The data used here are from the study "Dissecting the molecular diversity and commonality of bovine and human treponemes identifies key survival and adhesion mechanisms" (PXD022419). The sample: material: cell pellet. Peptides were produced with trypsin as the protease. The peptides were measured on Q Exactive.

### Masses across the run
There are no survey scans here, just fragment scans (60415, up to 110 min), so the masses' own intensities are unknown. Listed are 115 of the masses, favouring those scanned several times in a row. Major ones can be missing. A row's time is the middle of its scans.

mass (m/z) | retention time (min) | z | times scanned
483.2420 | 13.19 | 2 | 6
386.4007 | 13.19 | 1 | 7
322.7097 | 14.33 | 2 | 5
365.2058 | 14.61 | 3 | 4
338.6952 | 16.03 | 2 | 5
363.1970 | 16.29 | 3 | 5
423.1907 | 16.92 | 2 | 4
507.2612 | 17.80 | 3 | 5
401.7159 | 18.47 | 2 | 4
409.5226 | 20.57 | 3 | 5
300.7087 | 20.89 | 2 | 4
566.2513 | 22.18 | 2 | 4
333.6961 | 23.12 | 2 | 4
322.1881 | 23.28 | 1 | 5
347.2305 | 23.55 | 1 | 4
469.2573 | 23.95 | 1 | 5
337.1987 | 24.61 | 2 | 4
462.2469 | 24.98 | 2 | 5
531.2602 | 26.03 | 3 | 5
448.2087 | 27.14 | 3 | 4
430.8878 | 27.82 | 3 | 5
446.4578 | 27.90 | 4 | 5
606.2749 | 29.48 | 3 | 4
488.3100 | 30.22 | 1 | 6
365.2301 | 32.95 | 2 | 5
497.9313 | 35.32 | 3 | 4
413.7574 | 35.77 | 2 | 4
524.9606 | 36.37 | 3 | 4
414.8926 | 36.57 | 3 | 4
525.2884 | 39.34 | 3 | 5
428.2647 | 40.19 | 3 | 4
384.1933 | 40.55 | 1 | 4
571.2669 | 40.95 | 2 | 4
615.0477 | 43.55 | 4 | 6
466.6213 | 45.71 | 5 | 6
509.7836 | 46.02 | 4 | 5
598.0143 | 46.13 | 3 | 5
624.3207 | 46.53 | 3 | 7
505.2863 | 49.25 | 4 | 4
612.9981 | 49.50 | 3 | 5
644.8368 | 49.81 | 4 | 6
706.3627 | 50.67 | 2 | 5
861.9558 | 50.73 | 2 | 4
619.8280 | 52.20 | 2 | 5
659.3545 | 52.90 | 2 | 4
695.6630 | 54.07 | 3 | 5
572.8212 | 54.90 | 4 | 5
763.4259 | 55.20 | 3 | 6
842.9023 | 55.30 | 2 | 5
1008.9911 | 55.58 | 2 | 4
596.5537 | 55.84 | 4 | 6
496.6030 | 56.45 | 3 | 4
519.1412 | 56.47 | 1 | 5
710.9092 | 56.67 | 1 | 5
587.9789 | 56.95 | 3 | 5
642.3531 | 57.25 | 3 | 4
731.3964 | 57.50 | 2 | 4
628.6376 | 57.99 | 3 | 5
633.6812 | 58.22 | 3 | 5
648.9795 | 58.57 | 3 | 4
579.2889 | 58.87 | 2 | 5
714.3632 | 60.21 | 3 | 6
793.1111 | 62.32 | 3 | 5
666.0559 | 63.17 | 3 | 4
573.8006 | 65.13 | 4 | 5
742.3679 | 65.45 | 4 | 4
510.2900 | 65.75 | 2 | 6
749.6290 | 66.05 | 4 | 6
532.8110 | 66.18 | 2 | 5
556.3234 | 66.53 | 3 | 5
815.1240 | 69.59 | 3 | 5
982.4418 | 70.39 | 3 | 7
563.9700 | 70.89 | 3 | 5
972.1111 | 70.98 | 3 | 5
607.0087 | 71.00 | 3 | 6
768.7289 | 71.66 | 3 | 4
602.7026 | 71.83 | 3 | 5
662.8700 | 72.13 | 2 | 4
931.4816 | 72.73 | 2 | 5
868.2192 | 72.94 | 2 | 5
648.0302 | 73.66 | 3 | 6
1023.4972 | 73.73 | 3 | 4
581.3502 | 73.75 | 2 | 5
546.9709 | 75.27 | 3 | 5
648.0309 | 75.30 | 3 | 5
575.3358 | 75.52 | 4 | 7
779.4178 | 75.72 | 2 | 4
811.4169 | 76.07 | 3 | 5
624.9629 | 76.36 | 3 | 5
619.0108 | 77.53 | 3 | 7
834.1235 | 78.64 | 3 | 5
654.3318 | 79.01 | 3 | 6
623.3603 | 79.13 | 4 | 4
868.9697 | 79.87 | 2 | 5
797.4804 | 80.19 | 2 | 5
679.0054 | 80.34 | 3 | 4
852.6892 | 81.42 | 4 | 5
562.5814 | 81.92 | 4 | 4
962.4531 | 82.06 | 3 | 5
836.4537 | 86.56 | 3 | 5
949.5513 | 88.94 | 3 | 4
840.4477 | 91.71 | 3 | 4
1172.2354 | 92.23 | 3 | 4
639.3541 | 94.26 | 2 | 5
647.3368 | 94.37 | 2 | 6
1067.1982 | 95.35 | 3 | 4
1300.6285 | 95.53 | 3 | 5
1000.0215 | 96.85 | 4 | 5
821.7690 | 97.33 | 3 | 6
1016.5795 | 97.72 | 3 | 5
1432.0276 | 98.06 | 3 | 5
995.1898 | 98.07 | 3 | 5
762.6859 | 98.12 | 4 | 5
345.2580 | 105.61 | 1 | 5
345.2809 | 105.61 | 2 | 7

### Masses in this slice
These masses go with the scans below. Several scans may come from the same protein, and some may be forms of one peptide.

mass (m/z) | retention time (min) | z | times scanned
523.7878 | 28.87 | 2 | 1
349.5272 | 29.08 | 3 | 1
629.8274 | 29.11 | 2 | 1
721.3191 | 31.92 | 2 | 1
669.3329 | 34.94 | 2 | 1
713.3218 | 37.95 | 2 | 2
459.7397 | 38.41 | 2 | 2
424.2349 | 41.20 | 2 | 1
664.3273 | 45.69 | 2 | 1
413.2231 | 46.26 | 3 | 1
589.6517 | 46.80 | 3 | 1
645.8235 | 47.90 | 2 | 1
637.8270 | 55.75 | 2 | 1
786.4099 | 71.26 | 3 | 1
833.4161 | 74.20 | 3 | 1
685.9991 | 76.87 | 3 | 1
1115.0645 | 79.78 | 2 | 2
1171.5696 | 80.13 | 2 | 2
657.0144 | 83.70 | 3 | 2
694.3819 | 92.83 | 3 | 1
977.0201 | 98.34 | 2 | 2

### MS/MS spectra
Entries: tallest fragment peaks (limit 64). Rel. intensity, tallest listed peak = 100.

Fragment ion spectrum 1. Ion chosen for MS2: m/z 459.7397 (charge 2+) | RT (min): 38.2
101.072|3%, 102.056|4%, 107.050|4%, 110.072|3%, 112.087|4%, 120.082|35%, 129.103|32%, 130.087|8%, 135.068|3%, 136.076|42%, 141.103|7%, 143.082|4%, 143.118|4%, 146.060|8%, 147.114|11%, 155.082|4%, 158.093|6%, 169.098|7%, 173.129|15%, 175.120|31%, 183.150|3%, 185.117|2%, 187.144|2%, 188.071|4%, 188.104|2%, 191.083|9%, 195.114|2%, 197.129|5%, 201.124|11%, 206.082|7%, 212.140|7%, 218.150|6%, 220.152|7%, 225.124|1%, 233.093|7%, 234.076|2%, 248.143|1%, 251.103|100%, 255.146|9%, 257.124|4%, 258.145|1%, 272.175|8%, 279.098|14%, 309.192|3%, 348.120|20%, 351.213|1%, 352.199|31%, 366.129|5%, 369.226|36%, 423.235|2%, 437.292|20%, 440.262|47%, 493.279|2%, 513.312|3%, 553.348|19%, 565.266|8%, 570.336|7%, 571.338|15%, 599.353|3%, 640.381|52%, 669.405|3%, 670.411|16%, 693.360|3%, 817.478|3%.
Peak labels: 175.120 = y1; 272.175 = y2; 369.226 = y3; 440.262 = y4; 553.348 = y5; 640.381 = y6; 279.098 = b2; 366.129 = b3; 158.093 = y1-NH3; 255.146 = y2-NH3; 351.213 = y3-H2O; 352.199 = y3-NH3; 423.235 = y4-NH3; 348.120 = b3-H2O; 251.103 = a2; 141.103 = int AP-CO; 169.098 = int AP; 173.129 = int SL-CO; 195.114 = int PP; 201.124 = int SL; 112.087 = R-NH3 immonium; 136.076 = Y immonium
Candidate peptides: {"DYSLAPPR": "very strong"}

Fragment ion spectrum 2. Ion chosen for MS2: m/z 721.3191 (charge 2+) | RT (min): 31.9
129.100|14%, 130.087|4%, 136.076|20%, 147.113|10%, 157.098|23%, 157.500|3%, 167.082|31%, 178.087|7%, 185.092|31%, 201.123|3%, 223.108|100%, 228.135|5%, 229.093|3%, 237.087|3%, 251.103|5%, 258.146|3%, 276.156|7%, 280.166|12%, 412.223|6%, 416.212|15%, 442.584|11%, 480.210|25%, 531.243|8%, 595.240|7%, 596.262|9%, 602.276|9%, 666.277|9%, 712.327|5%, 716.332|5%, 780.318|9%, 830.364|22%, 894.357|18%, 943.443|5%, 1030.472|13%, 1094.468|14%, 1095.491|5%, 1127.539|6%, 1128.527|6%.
Peak labels: 147.113 = y1; 276.156 = y2; 480.210 = y4; 595.240 = y5; 666.277 = y6; 780.318 = y7; 894.357 = y8; 1094.468 = y10; 596.262 = y11++; 251.103 = b2; 129.100 = y1-H2O; 130.087 = y1-NH3; 258.146 = y2-H2O; 416.212 = y4-CH4SO; 531.243 = y5-CH4SO; 602.276 = y6-CH4SO; 943.443 = y9-CH4SO; 1127.539 = y11-CH4SO; 830.364 = b8-NH3; 223.108 = a2; 157.098 = int PS-CO; 167.082 = int PS-H2O; 185.092 = int PS; 201.123 = int SL; 228.135 = int LN; 229.093 = int NN; 136.076 = Y immonium
Candidate peptides: {"SYPSLNNADGM[Oxidation]EK": "very strong"}

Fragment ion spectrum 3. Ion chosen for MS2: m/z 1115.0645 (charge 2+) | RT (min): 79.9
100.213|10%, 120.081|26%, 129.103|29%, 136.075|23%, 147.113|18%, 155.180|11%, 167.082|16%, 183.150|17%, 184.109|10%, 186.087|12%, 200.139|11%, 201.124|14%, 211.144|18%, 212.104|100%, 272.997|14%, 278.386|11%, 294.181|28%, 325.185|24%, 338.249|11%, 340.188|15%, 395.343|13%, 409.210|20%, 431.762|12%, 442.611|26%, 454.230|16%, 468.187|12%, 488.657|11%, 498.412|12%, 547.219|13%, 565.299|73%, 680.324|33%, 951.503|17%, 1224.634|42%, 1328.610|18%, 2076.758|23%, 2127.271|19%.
Peak labels: 147.113 = y1; 294.181 = y2; 409.210 = y3; 565.299 = y5; 680.324 = y6; 1224.634 = y11; 129.103 = y1-H2O; 325.185 = int PNL; 454.230 = int PNLE; 120.081 = F immonium; 136.075 = Y immonium
Candidate peptides: {"YSTPNLESLGLFNIDGVDFK": "strong"}

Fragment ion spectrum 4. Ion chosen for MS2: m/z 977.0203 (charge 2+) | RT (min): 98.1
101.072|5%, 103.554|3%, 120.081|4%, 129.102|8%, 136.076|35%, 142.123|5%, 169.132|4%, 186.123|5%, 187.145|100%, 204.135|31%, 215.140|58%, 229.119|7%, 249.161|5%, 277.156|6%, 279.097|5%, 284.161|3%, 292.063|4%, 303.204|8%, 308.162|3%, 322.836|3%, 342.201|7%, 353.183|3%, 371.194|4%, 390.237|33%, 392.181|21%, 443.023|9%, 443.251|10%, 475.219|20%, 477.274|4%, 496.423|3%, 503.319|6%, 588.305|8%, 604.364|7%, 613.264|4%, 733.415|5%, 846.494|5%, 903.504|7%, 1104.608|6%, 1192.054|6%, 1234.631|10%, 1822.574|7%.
Peak labels: 204.135 = y2; 303.204 = y3; 390.237 = y4; 503.319 = y5; 604.364 = y6; 733.415 = y7; 846.494 = y8; 903.504 = y9; 1234.631 = y12; 215.140 = b2; 443.251 = b4; 129.102 = y1-H2O; 186.123 = y2-H2O; 588.305 = b5-H2O; 187.145 = a2; 229.119 = int LD; 249.161 = int YL-CO; 277.156 = int YL; 279.097 = int DY; 342.201 = int ILD; 371.194 = int EAGL; 392.181 = int LDY; 136.076 = Y immonium
Candidate peptides: {"TILDYLMEAGLETISVGK": "very strong"}

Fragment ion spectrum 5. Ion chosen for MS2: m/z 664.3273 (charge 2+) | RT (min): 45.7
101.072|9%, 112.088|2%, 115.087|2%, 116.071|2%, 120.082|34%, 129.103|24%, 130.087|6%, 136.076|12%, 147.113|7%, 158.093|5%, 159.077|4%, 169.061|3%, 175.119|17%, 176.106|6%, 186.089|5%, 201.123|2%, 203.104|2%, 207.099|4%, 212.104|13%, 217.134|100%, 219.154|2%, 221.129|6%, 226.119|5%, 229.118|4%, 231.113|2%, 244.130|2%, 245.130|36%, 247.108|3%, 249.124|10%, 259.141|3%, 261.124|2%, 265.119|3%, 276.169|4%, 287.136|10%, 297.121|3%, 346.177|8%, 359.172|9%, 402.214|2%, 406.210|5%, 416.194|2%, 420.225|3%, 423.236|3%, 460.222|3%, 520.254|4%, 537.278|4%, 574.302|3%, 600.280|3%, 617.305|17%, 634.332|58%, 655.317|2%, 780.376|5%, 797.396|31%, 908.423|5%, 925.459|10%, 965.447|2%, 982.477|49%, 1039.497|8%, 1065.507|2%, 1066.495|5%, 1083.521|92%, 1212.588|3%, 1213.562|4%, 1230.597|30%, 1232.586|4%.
Peak labels: 175.119 = y1; 276.169 = y2; 423.236 = y3; 537.278 = y4; 634.332 = y5; 797.396 = y6; 925.459 = y7; 982.477 = y8; 1083.521 = y9; 1230.597 = y10; 245.130 = b2; 346.177 = b3; 158.093 = y1-NH3; 259.141 = y2-NH3; 406.210 = y3-NH3; 520.254 = y4-NH3; 617.305 = y5-NH3; 780.376 = y6-NH3; 908.423 = y7-NH3; 965.447 = y8-NH3; 1065.507 = y9-H2O; 1066.495 = y9-NH3; 1212.588 = y10-H2O; 1213.562 = y10-NH3; 217.134 = a2; 655.317 = precursor-H2O++; 159.077 = int TG; 186.089 = int GQ; 212.104 = int PN; 221.129 = int FT-CO; 231.113 = int FT-H2O; 249.124 = int FT; 261.124 = int YP; 287.136 = int TGQ; 359.172 = int PNF; 460.222 = int PNFT; 101.072 = Q immonium; 112.088 = R-NH3 immonium; 120.082 = F immonium; 136.076 = Y immonium
Candidate peptides: {"PFTGQYPNFTR": "very strong"}

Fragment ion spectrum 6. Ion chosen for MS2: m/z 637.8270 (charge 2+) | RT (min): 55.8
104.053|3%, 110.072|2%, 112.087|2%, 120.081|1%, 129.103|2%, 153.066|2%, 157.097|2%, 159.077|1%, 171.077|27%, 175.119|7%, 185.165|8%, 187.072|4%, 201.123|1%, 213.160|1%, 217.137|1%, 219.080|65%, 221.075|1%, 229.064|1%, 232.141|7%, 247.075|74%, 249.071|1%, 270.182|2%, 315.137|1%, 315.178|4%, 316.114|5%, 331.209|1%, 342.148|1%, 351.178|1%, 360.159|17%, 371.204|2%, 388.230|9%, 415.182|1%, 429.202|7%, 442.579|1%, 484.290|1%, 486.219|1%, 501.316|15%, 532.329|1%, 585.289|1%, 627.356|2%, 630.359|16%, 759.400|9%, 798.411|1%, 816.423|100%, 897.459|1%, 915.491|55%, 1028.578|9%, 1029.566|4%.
Peak labels: 175.119 = y1; 232.141 = y2; 331.209 = y3; 388.230 = y4; 501.316 = y5; 630.359 = y6; 759.400 = y7; 816.423 = y8; 915.491 = y9; 1028.578 = y10; 247.075 = b2; 360.159 = b3; 371.204 = y4-NH3; 484.290 = y5-NH3; 798.411 = y8-H2O; 229.064 = b2-H2O; 342.148 = b3-H2O; 219.080 = a2; 129.103 = int VG-CO; 157.097 = int VG; 159.077 = int GE-CO; 185.165 = int LV-CO; 187.072 = int GE; 213.160 = int LV; 270.182 = int LVG; 316.114 = int GEE; 415.182 = int VGEE; 104.053 = M immonium; 112.087 = R-NH3 immonium
Candidate peptides: {"DMLVGEELGVGR": "very strong"}

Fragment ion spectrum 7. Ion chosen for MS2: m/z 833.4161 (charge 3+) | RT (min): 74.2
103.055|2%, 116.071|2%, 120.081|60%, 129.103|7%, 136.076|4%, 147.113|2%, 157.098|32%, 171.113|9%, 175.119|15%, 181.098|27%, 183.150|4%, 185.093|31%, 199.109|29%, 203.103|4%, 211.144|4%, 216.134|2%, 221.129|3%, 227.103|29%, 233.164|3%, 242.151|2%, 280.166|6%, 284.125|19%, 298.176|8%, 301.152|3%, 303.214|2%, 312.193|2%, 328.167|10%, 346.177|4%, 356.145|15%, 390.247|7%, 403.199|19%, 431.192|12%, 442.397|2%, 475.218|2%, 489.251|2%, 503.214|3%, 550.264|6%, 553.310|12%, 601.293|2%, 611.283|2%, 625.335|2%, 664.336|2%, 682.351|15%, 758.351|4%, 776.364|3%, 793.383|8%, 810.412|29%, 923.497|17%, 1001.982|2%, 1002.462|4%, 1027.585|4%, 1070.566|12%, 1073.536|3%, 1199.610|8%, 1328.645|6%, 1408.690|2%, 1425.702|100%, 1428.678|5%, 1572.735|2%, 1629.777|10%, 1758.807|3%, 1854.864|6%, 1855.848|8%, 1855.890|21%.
Peak labels: 175.119 = y1; 303.214 = y2; 390.247 = y3; 553.310 = y4; 682.351 = y5; 810.412 = y6; 923.497 = y7; 1070.566 = y8; 1199.610 = y9; 1328.645 = y10; 1425.702 = y11; 1855.890 = y15; 1001.982 = y16++; 185.093 = b2; 298.176 = b3; 1073.536 = b10; 1428.678 = b13; 664.336 = y5-H2O; 793.383 = y6-NH3; 280.166 = b3-H2O; 625.335 = b6-H2O; 157.098 = a2; 171.113 = int PT-CO; 181.098 = int PT-H2O; 183.150 = int PL-CO; 199.109 = int PT; 211.144 = int PL; 216.134 = int SK; 227.103 = int PE; 242.151 = int LQ; 284.125 = int PEG; 312.193 = int LPT; 328.167 = int PTF-H2O; 346.177 = int PTF; 356.145 = int PEE; 431.192 = int FPEG; 475.218 = int TFPE; 503.214 = int FPEE; 120.081 = F immonium; 136.076 = Y immonium
Candidate peptides: {"SPLPTFPEGFPEEFLQEYSKR": "very strong"}

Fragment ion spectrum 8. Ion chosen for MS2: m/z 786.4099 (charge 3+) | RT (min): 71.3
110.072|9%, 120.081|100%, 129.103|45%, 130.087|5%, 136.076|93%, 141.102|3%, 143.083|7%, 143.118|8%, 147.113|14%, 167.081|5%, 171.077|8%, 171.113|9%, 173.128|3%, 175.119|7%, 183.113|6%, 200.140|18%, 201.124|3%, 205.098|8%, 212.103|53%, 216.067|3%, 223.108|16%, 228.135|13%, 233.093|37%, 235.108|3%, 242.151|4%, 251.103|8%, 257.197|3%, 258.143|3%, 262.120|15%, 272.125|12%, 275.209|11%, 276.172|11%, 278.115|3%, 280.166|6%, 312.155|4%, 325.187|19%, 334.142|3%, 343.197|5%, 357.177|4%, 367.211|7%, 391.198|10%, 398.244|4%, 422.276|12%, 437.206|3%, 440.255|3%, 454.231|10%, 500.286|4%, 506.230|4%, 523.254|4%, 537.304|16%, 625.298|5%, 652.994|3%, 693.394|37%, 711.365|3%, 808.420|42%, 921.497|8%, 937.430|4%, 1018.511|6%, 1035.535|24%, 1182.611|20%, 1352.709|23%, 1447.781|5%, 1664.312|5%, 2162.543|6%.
Compared with scan 3, the neutral mass is about 128.09 Da heavier. Recurring here: that scan's y1. Shifted by that mass: that scan's y2 to 422.276 (y3 here), y3 to 537.304 (y4 here), y5 to 693.394 (y6 here), y6 to 808.420 (y7 here), y11 to 1352.709 (y12 here).
Peak labels: 147.113 = y1; 275.209 = y2; 422.276 = y3; 537.304 = y4; 693.394 = y6; 808.420 = y7; 921.497 = y8; 1035.535 = y9; 1182.611 = y10; 1352.709 = y12; 251.103 = b2; 129.103 = y1-H2O; 130.087 = y1-NH3; 257.197 = y2-H2O; 1018.511 = y9-NH3; 1447.781 = y13-H2O; 233.093 = b2-H2O; 334.142 = b3-H2O; 223.108 = a2; 143.118 = int LG-CO; 171.113 = int LG; 173.128 = int SL-CO; 183.113 = int SL-H2O; 200.140 = int NL-CO; 201.124 = int SL; 212.103 = int PN; 228.135 = int NL; 258.143 = int SLG; 262.120 = int FN; 272.125 = int DGV; 276.172 = int FK; 325.187 = int PNL; 357.177 = int NLE; 391.198 = int DFK; 454.231 = int PNLE; 120.081 = F immonium; 136.076 = Y immonium
Candidate peptides: {"YSTPNLESLGLFNIDGVDFKK": "very strong"}

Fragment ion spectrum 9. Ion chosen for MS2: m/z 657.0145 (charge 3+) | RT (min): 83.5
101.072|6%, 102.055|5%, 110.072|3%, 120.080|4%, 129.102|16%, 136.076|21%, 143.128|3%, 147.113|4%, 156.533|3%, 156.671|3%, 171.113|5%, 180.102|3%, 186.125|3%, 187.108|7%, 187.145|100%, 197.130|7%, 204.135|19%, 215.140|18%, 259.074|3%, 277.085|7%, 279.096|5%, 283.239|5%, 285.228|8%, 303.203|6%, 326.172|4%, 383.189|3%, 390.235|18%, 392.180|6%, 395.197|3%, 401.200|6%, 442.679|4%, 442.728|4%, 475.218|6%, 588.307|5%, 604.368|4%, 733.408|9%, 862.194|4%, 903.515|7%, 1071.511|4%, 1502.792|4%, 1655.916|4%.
Relative to scan 4, the neutral mass is about 16.00 Da heavier. Shared peaks include scan 4's b2, y2, y3, y4, y6, y7 and y9.
Peak labels: 147.113 = y1; 204.135 = y2; 303.203 = y3; 390.235 = y4; 604.368 = y6; 733.408 = y7; 903.515 = y9; 215.140 = b2; 129.102 = y1-H2O; 186.125 = y2-H2O; 187.108 = y2-NH3; 197.130 = b2-H2O; 588.307 = b5-H2O; 187.145 = a2; 171.113 = int GL; 259.074 = int M[Oxidation]E-H2O; 277.085 = int M[Oxidation]E; 279.096 = int DY; 392.180 = int LDY; 102.055 = E immonium; 136.076 = Y immonium
Candidate peptides: {"TILDYLM[Oxidation]EAGLETISVGK": "strong"}

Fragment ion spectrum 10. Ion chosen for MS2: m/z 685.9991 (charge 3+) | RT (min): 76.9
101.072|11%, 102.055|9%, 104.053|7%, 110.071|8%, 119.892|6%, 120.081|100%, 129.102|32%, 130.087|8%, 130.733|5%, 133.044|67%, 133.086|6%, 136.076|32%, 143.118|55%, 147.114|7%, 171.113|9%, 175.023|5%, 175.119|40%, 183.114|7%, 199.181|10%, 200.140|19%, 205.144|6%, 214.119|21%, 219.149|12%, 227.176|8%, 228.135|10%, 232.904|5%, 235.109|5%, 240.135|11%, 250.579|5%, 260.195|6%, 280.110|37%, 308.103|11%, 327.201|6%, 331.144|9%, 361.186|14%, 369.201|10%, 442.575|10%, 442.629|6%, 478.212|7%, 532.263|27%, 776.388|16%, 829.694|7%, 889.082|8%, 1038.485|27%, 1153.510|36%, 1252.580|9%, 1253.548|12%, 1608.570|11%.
Peak labels: 175.119 = y1; 369.201 = y3; 532.263 = y4; 776.388 = y6; 1038.485 = y8; 1153.510 = y9; 1252.580 = y10; 171.113 = b2; 331.144 = b3; 478.212 = b4; 143.118 = a2; 200.140 = int NL-CO; 214.119 = int VN; 228.135 = int NL; 327.201 = int VNL; 361.186 = int FVN; 104.053 = M immonium; 110.071 = H immonium; 120.081 = F immonium; 133.044 = C(cam) immonium; 136.076 = Y immonium
Candidate peptides: {"GLC[Carbamidomethyl]FVNLVDFDMLYGHR": "very strong"}

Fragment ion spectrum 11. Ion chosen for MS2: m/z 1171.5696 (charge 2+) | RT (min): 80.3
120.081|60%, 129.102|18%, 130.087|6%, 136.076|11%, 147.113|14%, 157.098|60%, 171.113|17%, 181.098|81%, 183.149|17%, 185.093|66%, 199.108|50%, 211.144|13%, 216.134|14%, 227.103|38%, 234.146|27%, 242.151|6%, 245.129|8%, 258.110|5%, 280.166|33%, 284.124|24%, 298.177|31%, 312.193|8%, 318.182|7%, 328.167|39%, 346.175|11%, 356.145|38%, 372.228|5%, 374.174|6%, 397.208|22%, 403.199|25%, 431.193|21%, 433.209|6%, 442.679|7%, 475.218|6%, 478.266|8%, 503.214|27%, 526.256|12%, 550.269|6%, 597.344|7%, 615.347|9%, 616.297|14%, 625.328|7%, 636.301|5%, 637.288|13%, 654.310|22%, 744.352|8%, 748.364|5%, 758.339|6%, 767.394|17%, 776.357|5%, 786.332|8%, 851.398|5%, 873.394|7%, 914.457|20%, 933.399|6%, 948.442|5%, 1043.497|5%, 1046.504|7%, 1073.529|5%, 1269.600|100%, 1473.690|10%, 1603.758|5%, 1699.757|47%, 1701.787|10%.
Compared with scan 7, this peptide measures about 156.10 Da lighter. The peaks in common include scan 7's b2, b3 and b10. Shifted by that mass: that scan's y2 to 147.113 (y1 here), y3 to 234.146 (y2 here), y4 to 397.208 (y3 here), y5 to 526.256 (y4 here), y6 to 654.310 (y5 here).
Peak labels: 147.113 = y1; 234.146 = y2; 397.208 = y3; 526.256 = y4; 654.310 = y5; 767.394 = y6; 914.457 = y7; 1043.497 = y8; 1269.600 = y10; 1473.690 = y12; 1699.757 = y14; 185.093 = b2; 298.177 = b3; 1073.529 = b10; 129.102 = y1-H2O; 130.087 = y1-NH3; 216.134 = y2-H2O; 636.301 = y5-H2O; 637.288 = y5-NH3; 280.166 = b3-H2O; 478.266 = b5-H2O; 625.328 = b6-H2O; 157.098 = a2; 171.113 = int PT-CO; 181.098 = int PT-H2O; 183.149 = int PL-CO; 199.108 = int PT; 211.144 = int PL; 227.103 = int PE; 242.151 = int LQ; 245.129 = int FP; 258.110 = int QE; 284.124 = int PEG; 312.193 = int LPT; 328.167 = int PTF-H2O; 346.175 = int PTF; 356.145 = int PEE; 374.174 = int FPE; 431.193 = int FPEG; 475.218 = int TFPE; 503.214 = int FPEE; 616.297 = int PEEFL; 744.352 = int PEEFLQ; 120.081 = F immonium; 136.076 = Y immonium
Candidate peptides: {"SPLPTFPEGFPEEFLQEYSK": "very strong"}

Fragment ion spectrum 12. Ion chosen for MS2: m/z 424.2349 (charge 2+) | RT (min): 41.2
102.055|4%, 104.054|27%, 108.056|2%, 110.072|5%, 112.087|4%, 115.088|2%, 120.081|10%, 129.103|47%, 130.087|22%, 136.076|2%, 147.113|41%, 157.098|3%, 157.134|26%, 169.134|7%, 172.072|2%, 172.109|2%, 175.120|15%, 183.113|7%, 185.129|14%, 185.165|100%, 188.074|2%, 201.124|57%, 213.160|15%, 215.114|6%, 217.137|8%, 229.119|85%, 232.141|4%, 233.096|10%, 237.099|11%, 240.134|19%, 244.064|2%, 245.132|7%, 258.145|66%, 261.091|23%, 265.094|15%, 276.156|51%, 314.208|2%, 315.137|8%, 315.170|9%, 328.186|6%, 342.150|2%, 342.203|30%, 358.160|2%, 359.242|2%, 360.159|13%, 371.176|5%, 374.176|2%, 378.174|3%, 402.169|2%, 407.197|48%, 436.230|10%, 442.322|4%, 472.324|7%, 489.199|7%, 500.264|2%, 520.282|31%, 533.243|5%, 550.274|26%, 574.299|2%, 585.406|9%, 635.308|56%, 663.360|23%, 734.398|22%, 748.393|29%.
Peak labels: 147.113 = y1; 276.156 = y2; 407.197 = y3; 520.282 = y4; 635.308 = y5; 748.393 = y6; 213.160 = b2; 328.186 = b3; 129.103 = y1-H2O; 130.087 = y1-NH3; 258.145 = y2-H2O; 185.165 = a2; 201.124 = int LD-CO; 217.137 = int LM-CO; 229.119 = int LD; 233.096 = int ME-CO; 245.132 = int LM; 261.091 = int ME; 342.203 = int LDL; 360.159 = int DLM; 374.176 = int LME; 489.199 = int DLME; 102.055 = E immonium; 104.054 = M immonium
Candidate peptides: {"VLDLMEK": "very strong"}

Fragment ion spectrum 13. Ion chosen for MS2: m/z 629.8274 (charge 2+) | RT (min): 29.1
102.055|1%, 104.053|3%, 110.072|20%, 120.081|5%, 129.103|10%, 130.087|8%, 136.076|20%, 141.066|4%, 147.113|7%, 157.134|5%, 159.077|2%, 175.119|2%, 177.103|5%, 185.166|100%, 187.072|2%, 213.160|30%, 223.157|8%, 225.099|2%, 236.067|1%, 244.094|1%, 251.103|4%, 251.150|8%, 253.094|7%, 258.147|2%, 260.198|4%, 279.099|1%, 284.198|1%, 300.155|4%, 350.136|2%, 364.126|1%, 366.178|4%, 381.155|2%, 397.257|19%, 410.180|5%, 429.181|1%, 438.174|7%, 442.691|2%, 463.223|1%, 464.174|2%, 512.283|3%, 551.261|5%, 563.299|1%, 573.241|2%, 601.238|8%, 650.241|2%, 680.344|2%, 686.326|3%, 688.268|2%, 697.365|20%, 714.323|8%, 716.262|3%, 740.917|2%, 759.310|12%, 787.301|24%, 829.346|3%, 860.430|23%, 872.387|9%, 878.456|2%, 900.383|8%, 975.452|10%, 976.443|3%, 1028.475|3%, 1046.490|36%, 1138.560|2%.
Peak labels: 147.113 = y1; 260.198 = y2; 397.257 = y3; 512.283 = y4; 697.365 = y6; 860.430 = y7; 975.452 = y8; 1046.490 = y9; 213.160 = b2; 284.198 = b3; 129.103 = y1-H2O; 130.087 = y1-NH3; 680.344 = y6-NH3; 1028.475 = y9-H2O; 185.166 = a2; 159.077 = int AD-CO; 187.072 = int AD; 223.157 = int HI-CO; 225.099 = int DH-CO; 244.094 = int QD; 251.103 = int DY-CO; 251.150 = int HI; 253.094 = int DH; 279.099 = int DY; 300.155 = int IAD; 350.136 = int ADY; 366.178 = int DHI; 381.155 = int QDH; 438.174 = int GQDH; 463.223 = int IADY; 110.072 = H immonium; 136.076 = Y immonium
Candidate peptides: {"VIADYGQDHIK": "very strong"}

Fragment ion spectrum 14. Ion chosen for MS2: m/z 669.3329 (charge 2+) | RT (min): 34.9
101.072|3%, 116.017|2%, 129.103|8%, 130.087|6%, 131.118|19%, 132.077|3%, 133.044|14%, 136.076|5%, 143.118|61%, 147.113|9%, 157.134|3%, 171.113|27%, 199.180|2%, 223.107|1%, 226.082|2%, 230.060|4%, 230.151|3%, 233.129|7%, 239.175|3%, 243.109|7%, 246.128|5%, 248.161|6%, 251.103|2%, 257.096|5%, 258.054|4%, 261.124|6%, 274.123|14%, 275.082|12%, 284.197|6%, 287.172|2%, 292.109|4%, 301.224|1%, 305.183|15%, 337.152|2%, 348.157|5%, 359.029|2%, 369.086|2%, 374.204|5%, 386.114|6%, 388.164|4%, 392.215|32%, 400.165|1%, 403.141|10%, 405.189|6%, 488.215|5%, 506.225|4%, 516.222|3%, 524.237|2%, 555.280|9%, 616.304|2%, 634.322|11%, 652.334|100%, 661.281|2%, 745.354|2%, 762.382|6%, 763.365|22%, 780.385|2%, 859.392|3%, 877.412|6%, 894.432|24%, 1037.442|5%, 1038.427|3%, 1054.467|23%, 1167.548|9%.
Peak labels: 147.113 = y1; 248.161 = y2; 305.183 = y3; 392.215 = y4; 555.280 = y5; 652.334 = y6; 780.385 = y7; 894.432 = y8; 1054.467 = y9; 1167.548 = y10; 171.113 = b2; 284.197 = b3; 129.103 = y1-H2O; 130.087 = y1-NH3; 230.151 = y2-H2O; 287.172 = y3-H2O; 374.204 = y4-H2O; 634.322 = y6-H2O; 762.382 = y7-H2O; 763.365 = y7-NH3; 877.412 = y8-NH3; 1037.442 = y9-NH3; 143.118 = a2; 223.107 = int YS-CO; 233.129 = int PY-CO; 243.109 = int NQ; 246.128 = int LC[Carbamidomethyl]-CO; 251.103 = int YS; 261.124 = int PY; 274.123 = int LC[Carbamidomethyl]; 275.082 = int C[Carbamidomethyl]N; 348.157 = int PYS; 388.164 = int LC[Carbamidomethyl]N; 403.141 = int C[Carbamidomethyl]NQ; 506.225 = int PYSGT; 516.222 = int LC[Carbamidomethyl]NQ; 101.072 = Q immonium; 133.044 = C(cam) immonium; 136.076 = Y immonium
Candidate peptides: {"GILC[Carbamidomethyl]NQPYSGTK": "very strong"}

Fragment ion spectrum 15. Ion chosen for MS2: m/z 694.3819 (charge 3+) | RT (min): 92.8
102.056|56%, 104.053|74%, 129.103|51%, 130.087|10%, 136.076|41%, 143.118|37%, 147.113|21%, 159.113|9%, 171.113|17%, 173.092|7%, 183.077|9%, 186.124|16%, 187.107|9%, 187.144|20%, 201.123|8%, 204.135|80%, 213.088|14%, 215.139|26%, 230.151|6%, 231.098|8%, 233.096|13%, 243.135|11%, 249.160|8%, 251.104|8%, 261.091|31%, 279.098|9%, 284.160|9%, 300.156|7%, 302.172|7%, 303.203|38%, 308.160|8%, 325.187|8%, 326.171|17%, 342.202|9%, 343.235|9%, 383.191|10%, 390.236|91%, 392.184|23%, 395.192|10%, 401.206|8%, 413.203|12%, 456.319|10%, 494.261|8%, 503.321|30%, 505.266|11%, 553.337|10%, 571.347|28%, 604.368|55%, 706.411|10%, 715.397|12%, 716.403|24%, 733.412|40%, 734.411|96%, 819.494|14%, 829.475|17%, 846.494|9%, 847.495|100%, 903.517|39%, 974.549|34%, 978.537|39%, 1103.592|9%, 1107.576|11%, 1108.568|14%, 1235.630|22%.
Relative to scan 4, the neutral mass is about 128.10 Da heavier. The peaks in common include that scan's y2, y3, y4, y5, y6, y7, y8 and y9. Moved by the same mass: scan 4's b2 to 343.235 (b3 here), b4 to 571.347 (b5 here).
Peak labels: 147.113 = y1; 204.135 = y2; 303.203 = y3; 390.236 = y4; 503.321 = y5; 604.368 = y6; 733.412 = y7; 846.494 = y8; 903.517 = y9; 974.549 = y10; 1103.592 = y11; 230.151 = b2; 343.235 = b3; 456.319 = b4; 571.347 = b5; 734.411 = b6; 847.495 = b7; 978.537 = b8; 1107.576 = b9; 1235.630 = b11; 129.103 = y1-H2O; 130.087 = y1-NH3; 186.124 = y2-H2O; 187.107 = y2-NH3; 715.397 = y7-H2O; 553.337 = b5-H2O; 716.403 = b6-H2O; 829.475 = b7-H2O; 706.411 = a6; 819.494 = a7; 143.118 = int GL-CO; 171.113 = int GL; 187.144 = int TI-CO; 201.123 = int IS; 213.088 = int ET-H2O; 215.139 = int TI; 231.098 = int ET; 233.096 = int ME-CO; 243.135 = int LE; 251.104 = int DY-CO; 261.091 = int ME; 279.098 = int DY; 284.160 = int TIS-H2O; 300.156 = int GLE; 302.172 = int TIS; 342.202 = int ILD; 392.184 = int LDY; 401.206 = int GLET; 505.266 = int ILDY; 102.056 = E immonium; 104.053 = M immonium; 136.076 = Y immonium
Candidate peptides: {"KTILDYLMEAGLETISVGK": "very strong"}

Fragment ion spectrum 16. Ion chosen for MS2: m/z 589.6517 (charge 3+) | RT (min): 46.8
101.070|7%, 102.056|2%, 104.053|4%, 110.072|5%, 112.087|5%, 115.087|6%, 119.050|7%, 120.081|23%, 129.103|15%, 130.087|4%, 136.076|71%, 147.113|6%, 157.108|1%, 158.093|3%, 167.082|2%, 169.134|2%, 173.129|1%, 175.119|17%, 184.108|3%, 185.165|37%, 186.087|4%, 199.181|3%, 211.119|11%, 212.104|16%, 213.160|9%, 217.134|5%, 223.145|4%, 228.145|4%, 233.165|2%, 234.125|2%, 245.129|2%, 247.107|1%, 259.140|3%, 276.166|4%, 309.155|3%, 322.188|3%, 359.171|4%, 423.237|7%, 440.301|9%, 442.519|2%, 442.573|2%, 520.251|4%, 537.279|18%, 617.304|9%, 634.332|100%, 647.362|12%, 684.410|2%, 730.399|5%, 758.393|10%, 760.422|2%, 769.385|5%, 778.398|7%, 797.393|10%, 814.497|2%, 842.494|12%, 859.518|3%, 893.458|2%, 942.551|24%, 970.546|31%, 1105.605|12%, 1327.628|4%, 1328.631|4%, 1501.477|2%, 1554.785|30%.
Compared with scan 5, the neutral mass is about 439.29 Da heavier. The peaks in common include that scan's y1, y2, y3, y4, y5 and y6. Shifted by that mass: scan 5's b2 to 684.410 (b6 here).
Peak labels: 175.119 = y1; 276.166 = y2; 423.237 = y3; 537.279 = y4; 634.332 = y5; 797.393 = y6; 1327.628 = y11; 1554.785 = y13; 213.160 = b2; 440.301 = b4; 684.410 = b6; 842.494 = b8; 970.546 = b9; 157.108 = y1-H2O; 158.093 = y1-NH3; 259.140 = y2-NH3; 520.251 = y4-NH3; 617.304 = y5-NH3; 309.155 = y5-NH3++; 769.385 = y13-NH3++; 185.165 = a2; 814.497 = a8; 942.551 = a9; 184.108 = int PN-CO; 186.087 = int GQ; 212.104 = int PN; 217.134 = int PF-CO; 228.145 = int AR; 245.129 = int PF; 359.171 = int PNF; 101.070 = Q immonium; 112.087 = R-NH3 immonium; 120.081 = F immonium; 136.076 = Y immonium; 1328.631 = y11 isotope
Candidate peptides: {"VIARPFTGQYPNFTR": "very strong"}

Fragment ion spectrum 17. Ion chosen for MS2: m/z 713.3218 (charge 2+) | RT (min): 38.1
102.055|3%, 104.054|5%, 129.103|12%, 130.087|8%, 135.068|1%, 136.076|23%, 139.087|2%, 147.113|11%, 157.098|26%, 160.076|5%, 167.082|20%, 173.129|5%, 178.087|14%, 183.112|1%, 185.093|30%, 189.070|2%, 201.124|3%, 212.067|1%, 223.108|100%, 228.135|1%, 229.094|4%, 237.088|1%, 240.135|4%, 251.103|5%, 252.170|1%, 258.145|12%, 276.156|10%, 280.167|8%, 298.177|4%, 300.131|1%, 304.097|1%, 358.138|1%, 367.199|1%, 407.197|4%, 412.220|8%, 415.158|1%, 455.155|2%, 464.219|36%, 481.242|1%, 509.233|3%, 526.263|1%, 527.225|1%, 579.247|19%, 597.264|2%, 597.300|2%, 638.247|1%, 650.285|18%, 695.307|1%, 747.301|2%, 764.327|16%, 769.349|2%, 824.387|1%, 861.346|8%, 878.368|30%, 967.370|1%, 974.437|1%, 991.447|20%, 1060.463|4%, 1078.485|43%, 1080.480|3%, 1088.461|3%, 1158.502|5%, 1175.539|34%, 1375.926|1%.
Compared with scan 2, this peptide measures about 15.99 Da lighter. Shared peaks include scan 2's b2, y1 and y2. Moved by the same mass: that scan's y4 to 464.219, y5 to 579.247, y6 to 650.285, y7 to 764.327, y8 to 878.368.
Peak labels: 147.113 = y1; 276.156 = y2; 407.197 = y3; 464.219 = y4; 579.247 = y5; 650.285 = y6; 764.327 = y7; 878.368 = y8; 991.447 = y9; 1078.485 = y10; 1175.539 = y11; 251.103 = b2; 129.103 = y1-H2O; 130.087 = y1-NH3; 258.145 = y2-H2O; 747.301 = y7-NH3; 861.346 = y8-NH3; 1158.502 = y11-NH3; 223.108 = a2; 157.098 = int PS-CO; 167.082 = int PS-H2O; 173.129 = int SL-CO; 183.112 = int SL-H2O; 185.093 = int PS; 189.070 = int GM; 201.124 = int SL; 228.135 = int LN; 229.094 = int NN; 280.167 = int PSL-H2O; 298.177 = int PSL; 300.131 = int NNA; 304.097 = int DGM; 358.138 = int NADG; 412.220 = int PSLN; 415.158 = int NNAD; 526.263 = int PSLNN; 597.300 = int PSLNNA; 102.055 = E immonium; 104.054 = M immonium; 136.076 = Y immonium
Candidate peptides: {"SYPSLNNADGMEK": "very strong"}

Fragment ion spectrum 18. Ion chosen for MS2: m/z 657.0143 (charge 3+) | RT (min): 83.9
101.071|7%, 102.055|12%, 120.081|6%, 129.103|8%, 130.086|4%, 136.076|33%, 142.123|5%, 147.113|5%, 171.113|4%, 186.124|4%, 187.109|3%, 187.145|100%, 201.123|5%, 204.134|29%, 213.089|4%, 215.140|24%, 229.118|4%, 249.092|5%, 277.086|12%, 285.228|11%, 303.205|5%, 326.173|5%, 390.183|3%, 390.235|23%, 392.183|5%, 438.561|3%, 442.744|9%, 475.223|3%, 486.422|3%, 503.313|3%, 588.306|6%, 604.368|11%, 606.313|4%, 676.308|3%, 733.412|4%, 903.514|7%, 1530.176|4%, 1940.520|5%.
Same precursor as scan 9 and at about the same time. The peaks in common include that scan's b2, y1, y2, y3, y4, y6, y7 and y9.
Peak labels: 147.113 = y1; 204.134 = y2; 303.205 = y3; 390.235 = y4; 503.313 = y5; 604.368 = y6; 733.412 = y7; 903.514 = y9; 215.140 = b2; 606.313 = b5; 129.103 = y1-H2O; 130.086 = y1-NH3; 186.124 = y2-H2O; 187.109 = y2-NH3; 588.306 = b5-H2O; 187.145 = a2; 171.113 = int GL; 201.123 = int IS; 229.118 = int LD; 249.092 = int M[Oxidation]E-CO; 277.086 = int M[Oxidation]E; 392.183 = int LDY; 102.055 = E immonium; 136.076 = Y immonium
Candidate peptides: {"TILDYLM[Oxidation]EAGLETISVGK": "very strong"}

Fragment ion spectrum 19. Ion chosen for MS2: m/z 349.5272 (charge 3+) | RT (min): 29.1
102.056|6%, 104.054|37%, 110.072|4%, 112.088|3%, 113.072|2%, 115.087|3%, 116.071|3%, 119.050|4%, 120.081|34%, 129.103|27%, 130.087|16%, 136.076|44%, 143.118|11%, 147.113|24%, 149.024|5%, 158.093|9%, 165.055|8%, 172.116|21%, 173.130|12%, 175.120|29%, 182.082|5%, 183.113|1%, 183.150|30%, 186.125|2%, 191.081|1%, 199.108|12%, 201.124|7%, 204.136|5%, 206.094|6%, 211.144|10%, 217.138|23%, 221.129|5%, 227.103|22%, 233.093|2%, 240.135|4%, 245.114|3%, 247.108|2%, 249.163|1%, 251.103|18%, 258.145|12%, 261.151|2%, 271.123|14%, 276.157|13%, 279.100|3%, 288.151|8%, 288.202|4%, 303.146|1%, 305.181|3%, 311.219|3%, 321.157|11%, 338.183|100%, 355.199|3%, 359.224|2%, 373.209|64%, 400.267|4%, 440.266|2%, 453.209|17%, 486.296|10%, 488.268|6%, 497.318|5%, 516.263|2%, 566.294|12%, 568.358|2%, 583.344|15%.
Relative to scan 1, the neutral mass is about 128.09 Da heavier. Shared peaks include scan 1's b2. Shifted by that mass: scan 1's y2 to 400.267 (y3 here), y3 to 497.318 (y4 here), y4 to 568.358 (y5 here).
Peak labels: 147.113 = y1; 400.267 = y3; 497.318 = y4; 249.163 = y4++; 568.358 = y5; 279.100 = b2; 129.103 = y1-H2O; 130.087 = y1-NH3; 251.103 = a2; 112.088 = R-NH3 immonium; 136.076 = Y immonium
Candidate peptides: {"DYSLAPPRK": "strong"}

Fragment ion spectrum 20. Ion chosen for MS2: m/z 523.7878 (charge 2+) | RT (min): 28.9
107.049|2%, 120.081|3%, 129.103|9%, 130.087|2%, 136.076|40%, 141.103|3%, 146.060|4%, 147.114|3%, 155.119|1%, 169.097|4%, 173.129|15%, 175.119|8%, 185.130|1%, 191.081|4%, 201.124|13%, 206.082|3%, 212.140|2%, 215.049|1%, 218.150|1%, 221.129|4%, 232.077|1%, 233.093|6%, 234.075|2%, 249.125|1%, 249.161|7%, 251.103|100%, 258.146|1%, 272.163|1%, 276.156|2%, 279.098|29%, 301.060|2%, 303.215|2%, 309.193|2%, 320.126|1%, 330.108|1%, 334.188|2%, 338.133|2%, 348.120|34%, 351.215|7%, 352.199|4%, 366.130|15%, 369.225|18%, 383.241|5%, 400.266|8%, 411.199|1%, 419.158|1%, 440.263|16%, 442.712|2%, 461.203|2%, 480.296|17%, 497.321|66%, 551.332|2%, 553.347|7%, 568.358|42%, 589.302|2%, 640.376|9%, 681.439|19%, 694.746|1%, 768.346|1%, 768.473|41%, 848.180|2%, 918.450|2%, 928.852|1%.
The same neutral mass as scan 19, at another charge and at about the same time. Recurring here: scan 19's b2, y1, y3, y4, y4++ and y5.
Peak labels: 147.114 = y1; 303.215 = y2; 400.266 = y3; 497.321 = y4; 249.161 = y4++; 568.358 = y5; 681.439 = y6; 768.473 = y7; 279.098 = b2; 366.130 = b3; 129.103 = y1-H2O; 130.087 = y1-NH3; 383.241 = y3-NH3; 480.296 = y4-NH3; 551.332 = y5-NH3; 348.120 = b3-H2O; 461.203 = b4-H2O; 251.103 = a2; 338.133 = a3; 141.103 = int AP-CO; 169.097 = int AP; 173.129 = int SL-CO; 185.130 = int LA; 201.124 = int SL; 272.163 = int SLA; 351.215 = int PPR; 136.076 = Y immonium
Candidate peptides: {"DYSLAPPRK": "very strong"}

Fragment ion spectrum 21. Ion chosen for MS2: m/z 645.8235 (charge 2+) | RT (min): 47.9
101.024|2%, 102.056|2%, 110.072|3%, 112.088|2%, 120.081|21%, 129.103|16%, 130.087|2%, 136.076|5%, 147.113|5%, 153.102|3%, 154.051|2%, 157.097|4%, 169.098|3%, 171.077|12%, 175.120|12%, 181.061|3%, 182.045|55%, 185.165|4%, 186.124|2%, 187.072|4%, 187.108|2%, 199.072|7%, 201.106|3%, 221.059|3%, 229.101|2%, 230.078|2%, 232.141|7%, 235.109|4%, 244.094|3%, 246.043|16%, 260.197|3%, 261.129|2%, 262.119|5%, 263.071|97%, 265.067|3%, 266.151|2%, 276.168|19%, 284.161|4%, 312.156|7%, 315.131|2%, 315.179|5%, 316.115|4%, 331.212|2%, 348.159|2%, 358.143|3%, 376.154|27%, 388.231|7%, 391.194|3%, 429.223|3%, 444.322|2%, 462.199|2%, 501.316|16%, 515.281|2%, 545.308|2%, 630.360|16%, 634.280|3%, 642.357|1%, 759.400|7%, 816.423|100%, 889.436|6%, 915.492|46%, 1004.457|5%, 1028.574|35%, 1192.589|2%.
Relative to scan 6, this peptide measures about 15.99 Da heavier. Shared peaks include that scan's y3, y4, y5, y6, y7, y8, y9 and y10. Shifted by that mass: scan 6's b2 to 263.071, b3 to 376.154.
Peak labels: 175.120 = y1; 232.141 = y2; 331.212 = y3; 388.231 = y4; 501.316 = y5; 630.360 = y6; 759.400 = y7; 816.423 = y8; 915.492 = y9; 1028.574 = y10; 263.071 = b2; 376.154 = b3; 199.072 = b2-CH4SO; 312.156 = b3-CH4SO; 358.143 = b3-H2O; 348.159 = a3; 129.103 = int VG-CO; 157.097 = int VG; 187.072 = int GE; 261.129 = int M[Oxidation]L; 316.115 = int GEE; 102.056 = E immonium; 112.088 = R-NH3 immonium
Candidate peptides: {"DM[Oxidation]LVGEELGVGR": "very strong"}

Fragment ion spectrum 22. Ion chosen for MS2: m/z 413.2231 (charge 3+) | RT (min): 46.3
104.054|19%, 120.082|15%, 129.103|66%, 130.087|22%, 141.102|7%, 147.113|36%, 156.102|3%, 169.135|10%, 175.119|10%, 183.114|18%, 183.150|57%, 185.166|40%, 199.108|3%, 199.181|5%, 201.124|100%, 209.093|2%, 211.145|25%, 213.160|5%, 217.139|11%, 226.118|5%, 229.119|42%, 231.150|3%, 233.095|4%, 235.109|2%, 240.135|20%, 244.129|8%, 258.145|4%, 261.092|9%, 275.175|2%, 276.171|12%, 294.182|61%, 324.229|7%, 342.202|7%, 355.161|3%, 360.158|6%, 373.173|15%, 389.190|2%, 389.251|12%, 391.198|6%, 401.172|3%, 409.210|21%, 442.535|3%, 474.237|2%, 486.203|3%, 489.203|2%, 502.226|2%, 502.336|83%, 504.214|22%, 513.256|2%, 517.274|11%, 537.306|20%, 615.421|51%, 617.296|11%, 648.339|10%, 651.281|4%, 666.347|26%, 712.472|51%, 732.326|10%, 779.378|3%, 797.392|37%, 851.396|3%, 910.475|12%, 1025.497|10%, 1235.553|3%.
Compared with scan 12, this peptide measures about 390.19 Da heavier. Shared peaks include scan 12's b2 and y1. Shifted by that mass: that scan's y2 to 666.347 (y5 here), y3 to 797.392 (y6 here), y4 to 910.475 (y7 here), y5 to 1025.497 (y8 here).
Peak labels: 147.113 = y1; 294.182 = y2; 409.210 = y3; 537.306 = y4; 666.347 = y5; 797.392 = y6; 910.475 = y7; 1025.497 = y8; 513.256 = y8++; 213.160 = b2; 129.103 = y1-H2O; 130.087 = y1-NH3; 276.171 = y2-H2O; 391.198 = y3-H2O; 648.339 = y5-H2O; 779.378 = y6-H2O; 185.166 = a2; 342.202 = int LDL; 355.161 = int EKD-H2O; 360.158 = int DLM; 373.173 = int EKD; 389.190 = int MEK; 489.203 = int DLME; 504.214 = int MEKD; 104.054 = M immonium; 120.082 = F immonium
Candidate peptides: {"VLDLMEKDFK": "very strong"}
Probably co-isolated: IPILITR (2+, m/z 413.28): 175.119 = y1; 211.145 = b2; 324.229 = b3; 389.251 = y3; 502.336 = y4; 615.421 = y5; 712.472 = y6

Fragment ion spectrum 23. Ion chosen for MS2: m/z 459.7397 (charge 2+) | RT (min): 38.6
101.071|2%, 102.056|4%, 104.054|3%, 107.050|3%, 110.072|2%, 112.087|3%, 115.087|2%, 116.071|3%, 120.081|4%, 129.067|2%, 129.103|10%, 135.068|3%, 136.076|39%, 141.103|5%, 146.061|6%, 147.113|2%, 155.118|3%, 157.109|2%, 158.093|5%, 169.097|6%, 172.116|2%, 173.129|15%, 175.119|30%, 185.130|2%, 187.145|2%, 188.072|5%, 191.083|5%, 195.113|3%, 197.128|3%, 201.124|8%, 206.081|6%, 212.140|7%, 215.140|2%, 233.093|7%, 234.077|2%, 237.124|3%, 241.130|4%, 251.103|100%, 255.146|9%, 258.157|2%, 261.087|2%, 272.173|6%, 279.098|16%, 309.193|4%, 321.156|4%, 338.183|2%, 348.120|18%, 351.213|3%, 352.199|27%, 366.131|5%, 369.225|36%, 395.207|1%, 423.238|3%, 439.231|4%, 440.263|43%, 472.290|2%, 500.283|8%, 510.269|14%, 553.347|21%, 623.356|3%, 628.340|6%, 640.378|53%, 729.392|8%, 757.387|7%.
The same precursor as scan 1 and at about the same time. Shared peaks include that scan's b2, b3, y1, y2, y3, y4, y5 and y6.
Peak labels: 175.119 = y1; 272.173 = y2; 369.225 = y3; 440.263 = y4; 553.347 = y5; 640.378 = y6; 279.098 = b2; 366.131 = b3; 157.109 = y1-H2O; 158.093 = y1-NH3; 255.146 = y2-NH3; 351.213 = y3-H2O; 352.199 = y3-NH3; 423.238 = y4-NH3; 623.356 = y6-NH3; 261.087 = b2-H2O; 348.120 = b3-H2O; 251.103 = a2; 141.103 = int AP-CO; 169.097 = int AP; 173.129 = int SL-CO; 185.130 = int LA; 195.113 = int PP; 201.124 = int SL; 112.087 = R-NH3 immonium; 136.076 = Y immonium
Candidate peptides: {"DYSLAPPR": "very strong"}
Probably co-isolated: TRLEQEIATYR (3+, m/z 460.58): 258.157 = b2; 338.183 = y2; 439.231 = y3; 500.283 = b4; 510.269 = y4; 628.340 = b5; 757.387 = b6

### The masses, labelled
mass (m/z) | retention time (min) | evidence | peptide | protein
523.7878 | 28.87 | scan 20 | DYSLAPPRK | deoB
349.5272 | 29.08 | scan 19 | DYSLAPPRK | deoB
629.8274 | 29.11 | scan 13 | VIADYGQDHIK | deoB
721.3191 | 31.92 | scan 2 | SYPSLNNADGM[Oxidation]EK | deoB
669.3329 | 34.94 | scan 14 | GILC[Carbamidomethyl]NQPYSGTK | deoB
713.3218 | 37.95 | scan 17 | SYPSLNNADGMEK | deoB
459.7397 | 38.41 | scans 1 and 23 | DYSLAPPR | deoB
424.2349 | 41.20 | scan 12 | VLDLMEK | deoB
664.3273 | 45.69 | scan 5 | PFTGQYPNFTR | deoB
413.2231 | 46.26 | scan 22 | VLDLMEKDFK | deoB
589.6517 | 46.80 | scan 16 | VIARPFTGQYPNFTR | deoB
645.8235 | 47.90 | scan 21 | DM[Oxidation]LVGEELGVGR | deoB
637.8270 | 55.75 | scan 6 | DMLVGEELGVGR | deoB
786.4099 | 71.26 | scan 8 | YSTPNLESLGLFNIDGVDFKK | deoB
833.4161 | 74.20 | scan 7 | SPLPTFPEGFPEEFLQEYSKR | deoB
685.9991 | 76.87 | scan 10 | GLC[Carbamidomethyl]FVNLVDFDMLYGHR | deoB
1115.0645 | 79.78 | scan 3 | YSTPNLESLGLFNIDGVDFK | deoB
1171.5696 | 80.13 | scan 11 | SPLPTFPEGFPEEFLQEYSK | deoB
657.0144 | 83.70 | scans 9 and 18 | TILDYLM[Oxidation]EAGLETISVGK | deoB
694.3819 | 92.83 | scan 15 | KTILDYLMEAGLETISVGK | deoB
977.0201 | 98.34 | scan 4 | TILDYLMEAGLETISVGK | deoB

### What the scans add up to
- Scans 1, 2, 3, 4, 5, 6, 7, 8, 9, 10, 11, 12, 13, 14, 15, 16, 17, 18, 19, 20, 21, 22 and 23: 17 peptides of Phosphopentomutase (deoB, A0AAE6M909, Treponema phagedenis). These scans cover residues 40-60, 95-115, 119-141, 178-204, 210-236 and 249-288 of its 390 residues.